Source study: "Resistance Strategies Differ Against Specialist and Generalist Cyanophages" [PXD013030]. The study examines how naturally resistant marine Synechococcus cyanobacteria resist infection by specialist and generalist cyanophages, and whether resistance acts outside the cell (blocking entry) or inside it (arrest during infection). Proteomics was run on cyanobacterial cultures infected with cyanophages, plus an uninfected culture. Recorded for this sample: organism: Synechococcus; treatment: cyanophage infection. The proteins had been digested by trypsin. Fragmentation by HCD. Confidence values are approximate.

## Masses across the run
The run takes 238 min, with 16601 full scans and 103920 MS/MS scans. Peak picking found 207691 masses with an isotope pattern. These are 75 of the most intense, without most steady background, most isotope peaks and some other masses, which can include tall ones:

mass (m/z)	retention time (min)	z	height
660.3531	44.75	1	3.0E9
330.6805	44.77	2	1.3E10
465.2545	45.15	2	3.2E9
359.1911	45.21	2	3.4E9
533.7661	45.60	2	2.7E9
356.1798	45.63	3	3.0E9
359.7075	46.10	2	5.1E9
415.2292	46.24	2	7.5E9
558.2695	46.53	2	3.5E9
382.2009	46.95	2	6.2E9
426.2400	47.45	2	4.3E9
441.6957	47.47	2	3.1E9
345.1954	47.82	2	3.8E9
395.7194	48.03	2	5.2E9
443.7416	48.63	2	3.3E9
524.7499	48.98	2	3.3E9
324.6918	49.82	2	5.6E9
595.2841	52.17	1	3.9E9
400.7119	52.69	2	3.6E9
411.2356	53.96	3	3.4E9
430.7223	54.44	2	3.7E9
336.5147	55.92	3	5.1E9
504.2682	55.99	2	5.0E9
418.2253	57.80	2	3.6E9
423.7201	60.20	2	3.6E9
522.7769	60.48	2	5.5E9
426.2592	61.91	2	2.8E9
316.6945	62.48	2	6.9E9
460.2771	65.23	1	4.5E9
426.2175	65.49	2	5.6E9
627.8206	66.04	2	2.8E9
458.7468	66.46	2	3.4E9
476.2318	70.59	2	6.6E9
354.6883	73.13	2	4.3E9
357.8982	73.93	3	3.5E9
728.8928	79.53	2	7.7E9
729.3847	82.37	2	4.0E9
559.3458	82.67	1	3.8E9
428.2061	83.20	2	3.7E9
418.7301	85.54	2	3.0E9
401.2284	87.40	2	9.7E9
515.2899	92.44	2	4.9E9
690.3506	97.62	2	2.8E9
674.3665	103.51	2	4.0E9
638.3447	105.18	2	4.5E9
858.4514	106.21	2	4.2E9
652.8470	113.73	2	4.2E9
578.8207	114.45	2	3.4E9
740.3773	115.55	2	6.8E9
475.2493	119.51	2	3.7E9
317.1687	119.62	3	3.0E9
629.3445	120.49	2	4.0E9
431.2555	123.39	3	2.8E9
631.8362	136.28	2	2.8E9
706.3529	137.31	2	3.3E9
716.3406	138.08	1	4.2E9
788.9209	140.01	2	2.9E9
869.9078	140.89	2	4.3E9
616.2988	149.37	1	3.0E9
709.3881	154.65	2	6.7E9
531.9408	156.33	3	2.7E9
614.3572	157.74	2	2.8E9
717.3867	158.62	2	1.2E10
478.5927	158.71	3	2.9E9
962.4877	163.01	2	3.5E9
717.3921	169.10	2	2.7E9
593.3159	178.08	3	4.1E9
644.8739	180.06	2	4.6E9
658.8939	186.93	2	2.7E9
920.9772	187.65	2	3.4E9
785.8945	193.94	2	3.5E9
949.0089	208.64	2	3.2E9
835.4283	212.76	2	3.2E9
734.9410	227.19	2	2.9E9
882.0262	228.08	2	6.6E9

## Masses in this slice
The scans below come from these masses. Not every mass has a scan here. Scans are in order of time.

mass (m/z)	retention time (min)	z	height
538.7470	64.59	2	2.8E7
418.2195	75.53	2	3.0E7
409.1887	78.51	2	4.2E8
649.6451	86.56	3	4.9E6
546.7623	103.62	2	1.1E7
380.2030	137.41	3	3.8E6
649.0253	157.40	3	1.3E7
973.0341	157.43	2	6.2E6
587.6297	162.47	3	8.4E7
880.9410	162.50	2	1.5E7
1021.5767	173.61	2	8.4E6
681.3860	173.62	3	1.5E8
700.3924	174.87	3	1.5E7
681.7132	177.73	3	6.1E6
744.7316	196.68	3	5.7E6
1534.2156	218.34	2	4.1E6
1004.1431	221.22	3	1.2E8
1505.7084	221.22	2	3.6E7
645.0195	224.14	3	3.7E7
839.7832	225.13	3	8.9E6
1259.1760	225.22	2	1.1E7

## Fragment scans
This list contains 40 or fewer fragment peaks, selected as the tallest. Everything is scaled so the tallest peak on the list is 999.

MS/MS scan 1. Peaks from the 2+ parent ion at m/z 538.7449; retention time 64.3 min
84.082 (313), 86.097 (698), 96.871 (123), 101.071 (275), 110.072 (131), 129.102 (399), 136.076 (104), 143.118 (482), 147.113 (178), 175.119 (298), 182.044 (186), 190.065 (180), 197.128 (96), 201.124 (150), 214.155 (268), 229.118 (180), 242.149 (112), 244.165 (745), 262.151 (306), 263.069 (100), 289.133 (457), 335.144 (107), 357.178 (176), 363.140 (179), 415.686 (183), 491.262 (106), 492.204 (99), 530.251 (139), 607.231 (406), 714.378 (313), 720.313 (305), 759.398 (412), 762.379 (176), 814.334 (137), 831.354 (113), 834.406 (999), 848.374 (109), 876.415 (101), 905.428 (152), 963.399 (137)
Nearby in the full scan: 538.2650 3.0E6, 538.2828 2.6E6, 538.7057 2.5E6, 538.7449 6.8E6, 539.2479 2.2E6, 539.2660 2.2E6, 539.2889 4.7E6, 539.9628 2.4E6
Candidates:
  LDQLDDDSR (confidence 0.99)
Fragment ions:
86.097  immonium L/I
101.071  immonium Q
175.119  y_1
201.124  a_2
229.118  b_2
262.151  y_2
357.178  b_3
415.686  y_7-H2O++
492.204  y_4
607.231  y_5
720.313  y_6
831.354  y_7-NH3
848.374  y_7
963.399  y_8

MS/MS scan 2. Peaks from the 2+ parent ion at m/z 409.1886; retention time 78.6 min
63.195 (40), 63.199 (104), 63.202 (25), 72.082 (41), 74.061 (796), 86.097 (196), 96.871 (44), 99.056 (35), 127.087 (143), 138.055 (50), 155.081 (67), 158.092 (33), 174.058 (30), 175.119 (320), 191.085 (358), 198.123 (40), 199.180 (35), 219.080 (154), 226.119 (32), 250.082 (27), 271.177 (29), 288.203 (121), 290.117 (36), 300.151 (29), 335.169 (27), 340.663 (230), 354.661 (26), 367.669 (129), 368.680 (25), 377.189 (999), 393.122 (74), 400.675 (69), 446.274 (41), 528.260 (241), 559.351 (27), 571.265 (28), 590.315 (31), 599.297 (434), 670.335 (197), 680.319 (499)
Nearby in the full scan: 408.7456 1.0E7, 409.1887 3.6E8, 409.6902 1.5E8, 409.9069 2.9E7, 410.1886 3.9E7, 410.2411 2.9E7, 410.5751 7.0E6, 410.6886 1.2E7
Candidates: no confident match

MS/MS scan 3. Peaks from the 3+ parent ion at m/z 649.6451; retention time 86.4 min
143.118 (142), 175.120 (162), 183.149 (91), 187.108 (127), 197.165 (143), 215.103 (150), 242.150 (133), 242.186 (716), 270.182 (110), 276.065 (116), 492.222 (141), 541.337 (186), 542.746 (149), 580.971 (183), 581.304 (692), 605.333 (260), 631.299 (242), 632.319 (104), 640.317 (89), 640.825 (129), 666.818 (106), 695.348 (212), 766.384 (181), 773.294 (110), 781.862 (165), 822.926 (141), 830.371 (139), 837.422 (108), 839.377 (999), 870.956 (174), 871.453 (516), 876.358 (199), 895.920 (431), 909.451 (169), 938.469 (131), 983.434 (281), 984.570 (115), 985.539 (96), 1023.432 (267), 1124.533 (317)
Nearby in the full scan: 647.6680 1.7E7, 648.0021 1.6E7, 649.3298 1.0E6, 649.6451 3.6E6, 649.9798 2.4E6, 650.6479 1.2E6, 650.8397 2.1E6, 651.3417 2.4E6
Candidates:
  (cam)-VIDTEAHGETAAGSQTFR (confidence 0.80)
  other (confidence 0.20)
Fragment ions:
175.120  y_1
242.186  a_2
270.182  b_2
631.299  y_12++
666.818  y_13++
695.348  y_6
766.384  y_7
781.862  y_15++
830.371  y_16-H2O++
837.422  y_8
839.377  y_16++
895.920  y_17++
938.469  y_9
1124.533  y_11

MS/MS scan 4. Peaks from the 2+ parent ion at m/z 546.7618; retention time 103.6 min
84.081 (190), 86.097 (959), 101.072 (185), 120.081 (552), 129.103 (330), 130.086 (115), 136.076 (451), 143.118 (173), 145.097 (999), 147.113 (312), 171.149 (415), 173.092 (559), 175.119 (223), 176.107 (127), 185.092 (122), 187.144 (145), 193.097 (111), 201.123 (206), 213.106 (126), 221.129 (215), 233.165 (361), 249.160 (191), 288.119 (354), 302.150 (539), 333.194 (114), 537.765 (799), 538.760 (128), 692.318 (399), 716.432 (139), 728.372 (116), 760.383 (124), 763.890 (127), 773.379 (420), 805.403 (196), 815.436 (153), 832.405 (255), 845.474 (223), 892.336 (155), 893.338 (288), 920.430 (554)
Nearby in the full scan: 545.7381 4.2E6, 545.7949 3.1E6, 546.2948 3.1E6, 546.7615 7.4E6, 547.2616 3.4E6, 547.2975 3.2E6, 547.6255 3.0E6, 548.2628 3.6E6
Candidates:
  TADIC(cam)QAWK (confidence 0.99)
Fragment ions:
84.081  immonium K-NH3
86.097  immonium L/I
101.072  immonium Q
129.103  y_1-H2O
130.086  y_1-NH3
145.097  a_2
147.113  y_1
173.092  b_2
288.119  b_3
333.194  y_2
692.318  y_5
805.403  y_6
920.430  y_7

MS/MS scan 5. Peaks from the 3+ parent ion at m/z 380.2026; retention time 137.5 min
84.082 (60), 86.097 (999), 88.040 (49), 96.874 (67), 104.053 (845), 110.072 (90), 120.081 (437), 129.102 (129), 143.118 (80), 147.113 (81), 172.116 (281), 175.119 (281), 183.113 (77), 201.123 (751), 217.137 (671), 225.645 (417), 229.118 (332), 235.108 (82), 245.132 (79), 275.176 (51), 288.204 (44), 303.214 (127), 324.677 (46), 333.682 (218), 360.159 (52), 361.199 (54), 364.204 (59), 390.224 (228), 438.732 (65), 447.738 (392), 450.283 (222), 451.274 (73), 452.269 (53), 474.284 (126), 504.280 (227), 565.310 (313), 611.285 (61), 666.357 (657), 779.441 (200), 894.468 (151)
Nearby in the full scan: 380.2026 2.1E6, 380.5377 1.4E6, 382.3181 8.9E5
Candidates:
  VSGDITIM(ox)GTK at M+1 (confidence 0.90)
Fragment ions:
84.082  immonium K-NH3
86.097  immonium L/I
88.040  immonium D
104.053  immonium M
129.102  y_1-H2O
147.113  y_1
201.123  int(DI-CO)
229.118  int(DI)
324.677  y_6-H2O++
333.682  y_6++
390.224  y_7++
438.732  y_8-H2O++
447.738  y_8++
565.310  y_5
666.357  y_6
779.441  y_7
894.468  y_8

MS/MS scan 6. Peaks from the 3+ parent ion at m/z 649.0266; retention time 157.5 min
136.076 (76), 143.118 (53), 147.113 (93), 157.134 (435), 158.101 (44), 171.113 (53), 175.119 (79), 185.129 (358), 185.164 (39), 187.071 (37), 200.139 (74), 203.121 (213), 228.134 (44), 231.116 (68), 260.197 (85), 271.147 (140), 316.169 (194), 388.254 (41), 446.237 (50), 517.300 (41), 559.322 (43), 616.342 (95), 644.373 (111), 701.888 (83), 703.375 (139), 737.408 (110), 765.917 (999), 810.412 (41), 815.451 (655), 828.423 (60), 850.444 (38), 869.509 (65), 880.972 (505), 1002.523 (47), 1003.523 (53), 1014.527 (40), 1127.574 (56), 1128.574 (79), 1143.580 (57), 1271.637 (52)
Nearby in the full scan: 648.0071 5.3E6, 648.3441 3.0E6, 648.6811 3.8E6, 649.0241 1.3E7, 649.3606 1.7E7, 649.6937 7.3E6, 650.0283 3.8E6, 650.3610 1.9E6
Candidates:
  ALMVGADVYRPAAIEQLK (confidence 0.99)
Fragment ions:
136.076  immonium Y
147.113  y_1
157.134  a_2
185.129  b_2
187.071  int(AD)
203.121  int(MV-CO)
228.134  int(VGA)
231.116  int(MV)
260.197  y_2
316.169  b_3
388.254  y_3
517.300  y_4
644.373  y_11++
701.888  y_12++
737.408  y_13++
765.917  y_14++
815.451  y_15++
869.509  y_8
880.972  y_16++
Probable co-eluting peptide: RVIGADESLGELSGLAAER, 3+, precursor 648.34. Ions: y_1 175.119, y_4 446.237, y_5 559.322, y_6 616.342, y_7 703.375, b_8 828.423, y_10 1002.523, b_11 1127.574

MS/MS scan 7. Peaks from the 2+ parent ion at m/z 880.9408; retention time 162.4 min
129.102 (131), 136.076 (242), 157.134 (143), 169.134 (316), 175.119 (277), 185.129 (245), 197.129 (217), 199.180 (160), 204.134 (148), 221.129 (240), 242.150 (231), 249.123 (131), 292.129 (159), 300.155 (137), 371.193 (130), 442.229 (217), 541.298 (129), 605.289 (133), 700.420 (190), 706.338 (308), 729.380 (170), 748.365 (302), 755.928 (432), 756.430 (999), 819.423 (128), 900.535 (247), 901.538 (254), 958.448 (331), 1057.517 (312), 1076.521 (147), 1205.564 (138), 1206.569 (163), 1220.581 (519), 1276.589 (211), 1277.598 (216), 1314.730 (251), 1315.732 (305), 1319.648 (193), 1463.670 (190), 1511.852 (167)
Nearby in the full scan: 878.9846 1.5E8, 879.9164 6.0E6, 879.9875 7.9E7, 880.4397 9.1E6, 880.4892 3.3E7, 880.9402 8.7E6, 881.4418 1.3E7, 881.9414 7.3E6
Candidates:
  AGLAEVYVNDAFGAAHR (confidence 0.90)
Fragment ions:
136.076  immonium Y
175.119  y_1
242.150  b_3
300.155  int(AEV)
371.193  int(GLAE)
442.229  b_5
541.298  b_6
729.380  y_7
958.448  y_9
1057.517  y_10
1220.581  y_11
1319.648  y_12

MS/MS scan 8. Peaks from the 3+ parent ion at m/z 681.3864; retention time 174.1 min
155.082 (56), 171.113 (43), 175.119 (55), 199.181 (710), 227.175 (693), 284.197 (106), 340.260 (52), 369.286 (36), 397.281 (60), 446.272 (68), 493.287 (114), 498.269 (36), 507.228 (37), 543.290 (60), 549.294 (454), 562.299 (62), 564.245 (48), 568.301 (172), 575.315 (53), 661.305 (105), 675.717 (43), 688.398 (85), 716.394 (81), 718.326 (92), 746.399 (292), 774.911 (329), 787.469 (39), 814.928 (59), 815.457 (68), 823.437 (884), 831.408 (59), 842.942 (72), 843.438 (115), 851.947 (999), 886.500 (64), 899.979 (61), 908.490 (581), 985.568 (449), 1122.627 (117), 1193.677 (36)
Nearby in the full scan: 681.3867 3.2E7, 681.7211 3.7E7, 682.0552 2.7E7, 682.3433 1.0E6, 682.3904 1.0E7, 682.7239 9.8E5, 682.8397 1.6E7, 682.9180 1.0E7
Candidates:
  LLLGPGPSNAHPTVLEALSR (confidence 0.99)
Fragment ions:
155.082  int(GP)
171.113  int(LG)
175.119  y_1
199.181  a_2
227.175  b_2
284.197  int(LLG)
340.260  b_3
369.286  a_4
397.281  b_4
446.272  y_4
493.287  y_9++
507.228  int(PSNAH)
568.301  y_17+++
575.315  y_5
688.398  y_6
746.399  y_14++
774.911  y_15++
787.469  y_7
814.928  y_16-NH3++
823.437  y_16++
842.942  y_17-H2O++
843.438  y_17-NH3++
851.947  y_17++
899.979  y_18-NH3++
908.490  y_18++
985.568  y_9
1122.627  y_10

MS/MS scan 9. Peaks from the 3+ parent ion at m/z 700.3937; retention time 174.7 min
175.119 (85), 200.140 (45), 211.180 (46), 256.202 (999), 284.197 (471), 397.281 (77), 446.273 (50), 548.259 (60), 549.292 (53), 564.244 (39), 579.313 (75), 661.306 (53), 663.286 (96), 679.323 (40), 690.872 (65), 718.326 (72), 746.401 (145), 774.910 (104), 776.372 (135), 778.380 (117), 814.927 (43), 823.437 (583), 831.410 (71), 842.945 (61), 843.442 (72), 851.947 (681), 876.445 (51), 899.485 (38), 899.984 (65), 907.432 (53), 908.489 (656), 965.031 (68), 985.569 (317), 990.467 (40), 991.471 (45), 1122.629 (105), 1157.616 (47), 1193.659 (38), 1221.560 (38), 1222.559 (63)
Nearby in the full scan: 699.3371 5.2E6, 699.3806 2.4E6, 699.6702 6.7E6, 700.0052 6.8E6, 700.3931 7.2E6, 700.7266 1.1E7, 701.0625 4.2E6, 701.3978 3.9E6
Relative to scan 8, this peptide measures about 57.02 Da heavier. The peaks in common include scan 8's y_4, y_9, y_10, y_14++, y_15++, y_16++, y_17++ and y_18++. Moved by the same mass: that scan's b_2 to 284.197, b_3 to 397.281.
Candidates:
  (cam)-LLLGPGPSNAHPTVLEALSR (confidence 0.80)
  other (confidence 0.20)
Fragment ions:
175.119  y_1
256.202  a_2
284.197  b_2
397.281  b_3
446.273  y_4
549.292  b_11-NH3++
746.401  y_14++
774.910  y_15++
814.927  y_16-NH3++
823.437  y_16++
842.945  y_17-H2O++
843.442  y_17-NH3++
851.947  y_17++
899.485  y_18-H2O++
899.984  y_18-NH3++
908.489  y_18++
965.031  y_19++
985.569  y_9
1122.629  y_10
1193.659  y_11

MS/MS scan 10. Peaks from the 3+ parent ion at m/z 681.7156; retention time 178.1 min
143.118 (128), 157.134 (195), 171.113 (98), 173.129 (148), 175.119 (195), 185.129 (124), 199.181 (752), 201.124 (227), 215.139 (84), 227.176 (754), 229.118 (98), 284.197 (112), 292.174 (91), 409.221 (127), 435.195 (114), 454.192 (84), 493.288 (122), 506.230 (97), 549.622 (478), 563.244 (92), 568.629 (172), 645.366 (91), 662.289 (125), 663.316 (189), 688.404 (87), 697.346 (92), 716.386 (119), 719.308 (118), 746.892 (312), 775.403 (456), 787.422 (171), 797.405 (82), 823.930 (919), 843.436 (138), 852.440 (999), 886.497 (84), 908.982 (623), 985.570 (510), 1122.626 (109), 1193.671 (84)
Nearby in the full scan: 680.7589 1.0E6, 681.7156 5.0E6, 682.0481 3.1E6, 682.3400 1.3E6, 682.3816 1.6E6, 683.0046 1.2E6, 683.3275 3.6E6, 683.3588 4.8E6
Compared with scan 8, this peptide measures about 0.99 Da heavier. Recurring here: that scan's b_2, y_1, y_6, y_9, y_9++ and y_10. Moved by the same mass, divided by the ion's charge: that scan's y_14++ to 746.892, y_15++ to 775.403, y_16++ to 823.930, y_17++ to 852.440, y_17+++ to 568.629.
Candidates:
  LLLGPGPSN(deam)AHPTVLEALSR (confidence 0.95)
Fragment ions:
143.118  int(LG-CO)
157.134  int(AL-CO)
171.113  int(LG)
173.129  int(TV-CO)
175.119  y_1
185.129  int(AL)
199.181  a_2
201.124  int(TV)
227.176  b_2
284.197  int(LLG)
454.192  int(PGPSN(deam))
493.288  y_9++
568.629  y_17+++
688.404  y_6
746.892  y_14++
775.403  y_15++
823.930  y_16++
843.436  y_17-H2O++
852.440  y_17++
908.982  y_18++
985.570  y_9
1122.626  y_10
1193.671  y_11

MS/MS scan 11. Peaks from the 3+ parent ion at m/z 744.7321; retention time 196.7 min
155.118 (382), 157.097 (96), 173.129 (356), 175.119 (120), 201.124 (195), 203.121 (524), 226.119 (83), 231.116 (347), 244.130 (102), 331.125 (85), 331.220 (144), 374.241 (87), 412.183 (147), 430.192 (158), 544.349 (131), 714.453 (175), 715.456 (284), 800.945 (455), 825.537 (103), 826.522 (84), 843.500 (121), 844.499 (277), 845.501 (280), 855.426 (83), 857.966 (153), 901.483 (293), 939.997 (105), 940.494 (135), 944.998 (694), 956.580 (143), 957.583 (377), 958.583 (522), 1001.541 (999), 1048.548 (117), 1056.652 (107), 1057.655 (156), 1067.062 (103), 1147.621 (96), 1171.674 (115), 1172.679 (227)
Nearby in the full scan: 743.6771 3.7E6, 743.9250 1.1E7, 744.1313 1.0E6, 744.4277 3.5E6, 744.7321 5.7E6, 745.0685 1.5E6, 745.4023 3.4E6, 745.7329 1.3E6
Candidates:
  VMLSSNPELLQLYQAVDRR (confidence 0.90)
Fragment ions:
173.129  int(LS-CO)
175.119  y_1
201.124  int(LS)
203.121  a_2
231.116  b_2
331.220  y_2
800.945  y_13++
857.966  y_14++
901.483  y_15++
944.998  y_16++
1001.541  y_17++
1067.062  y_18++

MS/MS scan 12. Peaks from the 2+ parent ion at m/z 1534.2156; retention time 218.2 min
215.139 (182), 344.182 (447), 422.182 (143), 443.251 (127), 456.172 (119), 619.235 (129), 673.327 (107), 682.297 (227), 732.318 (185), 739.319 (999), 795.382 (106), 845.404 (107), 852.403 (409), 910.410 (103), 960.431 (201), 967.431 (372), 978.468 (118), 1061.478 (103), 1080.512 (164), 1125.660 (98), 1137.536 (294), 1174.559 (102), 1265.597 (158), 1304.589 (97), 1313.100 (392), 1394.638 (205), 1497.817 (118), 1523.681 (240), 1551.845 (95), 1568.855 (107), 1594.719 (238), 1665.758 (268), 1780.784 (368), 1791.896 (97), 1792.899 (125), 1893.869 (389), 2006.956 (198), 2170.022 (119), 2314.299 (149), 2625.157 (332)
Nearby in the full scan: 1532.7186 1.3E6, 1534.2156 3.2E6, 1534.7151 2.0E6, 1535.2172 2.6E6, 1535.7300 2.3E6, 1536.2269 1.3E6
Candidates:
  TIEVPDDQYILDAAEEQGID(cam)LPYSC(cam)R (confidence 0.45)
  other (confidence 0.55)
Fragment ions:
215.139  b_2
344.182  b_3
422.182  y_3
443.251  b_4
456.172  int(PDDQ)
619.235  int(PDDQY)
682.297  y_5
732.318  int(PDDQYI)
795.382  y_6
967.431  y_7
1061.478  b_9
1080.512  y_8
1137.536  y_9
1174.559  b_10
1265.597  y_10
1304.589  y_22-NH3++
1313.100  y_22++
1394.638  y_11
1523.681  y_12
1594.719  y_13
1665.758  y_14
1780.784  y_15
1893.869  y_16
2006.956  y_17
2170.022  y_18

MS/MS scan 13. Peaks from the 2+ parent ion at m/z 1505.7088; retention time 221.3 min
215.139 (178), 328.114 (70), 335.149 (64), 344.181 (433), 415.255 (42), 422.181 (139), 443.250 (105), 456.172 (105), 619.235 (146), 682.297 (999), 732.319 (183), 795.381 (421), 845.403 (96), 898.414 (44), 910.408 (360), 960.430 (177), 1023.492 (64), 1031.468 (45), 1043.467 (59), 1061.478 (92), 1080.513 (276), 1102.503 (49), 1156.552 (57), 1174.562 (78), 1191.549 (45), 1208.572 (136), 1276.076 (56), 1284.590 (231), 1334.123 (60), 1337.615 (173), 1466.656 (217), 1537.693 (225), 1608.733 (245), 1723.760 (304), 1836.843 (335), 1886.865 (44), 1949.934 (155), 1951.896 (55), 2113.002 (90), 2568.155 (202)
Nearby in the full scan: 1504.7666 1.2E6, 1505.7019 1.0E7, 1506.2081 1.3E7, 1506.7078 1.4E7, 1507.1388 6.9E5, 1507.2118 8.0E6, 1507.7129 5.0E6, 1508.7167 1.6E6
Candidates:
  TIEVPDDQYILDAAEEQGIDLPYSC(cam)R (confidence 0.99)
Fragment ions:
215.139  b_2
328.114  int(PDD)
335.149  y_2
344.181  b_3
415.255  a_4
422.181  y_3
443.250  b_4
456.172  int(PDDQ)
619.235  int(PDDQY)
682.297  y_5
732.319  int(PDDQYI)
795.381  y_6
898.414  b_8
910.408  y_7
1023.492  y_8
1043.467  b_9-H2O
1061.478  b_9
1080.513  y_9
1156.552  b_10-H2O
1174.562  b_10
1191.549  y_10-NH3
1208.572  y_10
1276.076  y_22-NH3++
1284.590  y_22++
1334.123  y_23++
1337.615  y_11
1466.656  y_12
1537.693  y_13
1608.733  y_14
1723.760  y_15
1836.843  y_16
1949.934  y_17
2113.002  y_18
2568.155  y_22

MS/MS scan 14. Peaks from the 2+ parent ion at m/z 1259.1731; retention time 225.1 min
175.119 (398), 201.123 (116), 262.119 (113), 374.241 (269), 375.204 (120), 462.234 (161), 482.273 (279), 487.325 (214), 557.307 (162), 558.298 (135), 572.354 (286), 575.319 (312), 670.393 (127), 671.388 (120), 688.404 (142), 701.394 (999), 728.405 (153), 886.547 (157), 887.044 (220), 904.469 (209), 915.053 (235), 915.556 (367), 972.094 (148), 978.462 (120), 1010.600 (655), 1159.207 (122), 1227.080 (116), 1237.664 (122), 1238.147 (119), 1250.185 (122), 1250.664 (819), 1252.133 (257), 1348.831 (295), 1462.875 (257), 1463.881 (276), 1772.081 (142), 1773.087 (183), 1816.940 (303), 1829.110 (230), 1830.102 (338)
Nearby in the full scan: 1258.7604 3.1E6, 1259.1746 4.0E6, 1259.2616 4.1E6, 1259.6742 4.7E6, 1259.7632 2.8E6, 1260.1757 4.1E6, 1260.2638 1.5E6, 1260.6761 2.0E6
Candidates:
  RLPNFFENFPVVLQDEQGIVR (confidence 0.60)
  other (confidence 0.40)
Fragment ions:
175.119  y_1
572.354  y_5
701.394  y_6
904.469  b_7
1250.664  parent-NH3++
1816.940  b_15

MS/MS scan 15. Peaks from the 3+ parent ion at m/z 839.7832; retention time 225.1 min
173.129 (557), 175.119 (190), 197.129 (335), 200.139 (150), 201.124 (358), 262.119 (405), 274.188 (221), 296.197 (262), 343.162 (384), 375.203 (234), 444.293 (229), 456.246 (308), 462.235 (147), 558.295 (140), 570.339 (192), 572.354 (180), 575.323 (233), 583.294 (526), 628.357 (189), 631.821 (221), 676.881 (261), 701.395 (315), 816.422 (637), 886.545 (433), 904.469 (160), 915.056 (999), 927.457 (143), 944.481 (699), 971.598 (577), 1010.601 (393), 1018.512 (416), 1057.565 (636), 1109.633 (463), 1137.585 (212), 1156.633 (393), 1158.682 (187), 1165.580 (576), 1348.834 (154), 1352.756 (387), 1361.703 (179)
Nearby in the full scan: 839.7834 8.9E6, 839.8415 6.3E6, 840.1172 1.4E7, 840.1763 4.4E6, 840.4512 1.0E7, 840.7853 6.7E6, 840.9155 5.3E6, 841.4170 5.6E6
Candidates:
  RLPNFFENFPVVLQDEQGIVR (confidence 0.99)
Fragment ions:
175.119  y_1
197.129  int(PV)
262.119  int(NF)
274.188  y_2
296.197  int(PVV)
444.293  y_4
456.246  int(VLQD)
572.354  y_5
583.294  b_9++
628.357  b_5
631.821  b_10++
676.881  y_12++
701.395  y_6
816.422  y_7
904.469  b_7
927.457  y_8-NH3
944.481  y_8
1018.512  b_8
1057.565  y_9
1137.585  a_9
1156.633  y_10
1165.580  b_9
1352.756  y_12
1361.703  b_11
Probable co-eluting peptide: TVFNLLGPLVNPLKPQAQVLGVAK, 3+, precursor 839.51. Ions: b_2 201.124, b_4 462.235, b_5 575.323, y_10 1010.601, y_13 1348.834

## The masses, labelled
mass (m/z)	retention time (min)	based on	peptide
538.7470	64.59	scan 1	LDQLDDDSR
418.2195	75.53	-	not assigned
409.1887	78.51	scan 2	not assigned
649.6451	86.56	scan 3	(cam)-VIDTEAHGETAAGSQTFR (uncertain)
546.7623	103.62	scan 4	TADIC(cam)QAWK
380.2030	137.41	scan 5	VSGDITIM(ox)GTK at M+1
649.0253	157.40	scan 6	ALMVGADVYRPAAIEQLK
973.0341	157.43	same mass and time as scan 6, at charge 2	ALMVGADVYRPAAIEQLK
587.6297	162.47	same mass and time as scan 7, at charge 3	AGLAEVYVNDAFGAAHR
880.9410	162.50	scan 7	AGLAEVYVNDAFGAAHR
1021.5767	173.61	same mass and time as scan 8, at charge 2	LLLGPGPSNAHPTVLEALSR
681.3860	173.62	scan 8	LLLGPGPSNAHPTVLEALSR
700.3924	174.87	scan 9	(cam)-LLLGPGPSNAHPTVLEALSR (uncertain)
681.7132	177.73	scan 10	LLLGPGPSN(deam)AHPTVLEALSR
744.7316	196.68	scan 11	VMLSSNPELLQLYQAVDRR
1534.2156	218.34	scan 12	TIEVPDDQYILDAAEEQGID(cam)LPYSC(cam)R (only a guess)
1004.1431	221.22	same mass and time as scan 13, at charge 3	TIEVPDDQYILDAAEEQGIDLPYSC(cam)R
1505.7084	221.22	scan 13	TIEVPDDQYILDAAEEQGIDLPYSC(cam)R
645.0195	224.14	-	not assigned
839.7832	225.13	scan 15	RLPNFFENFPVVLQDEQGIVR
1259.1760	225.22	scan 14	RLPNFFENFPVVLQDEQGIVR (uncertain)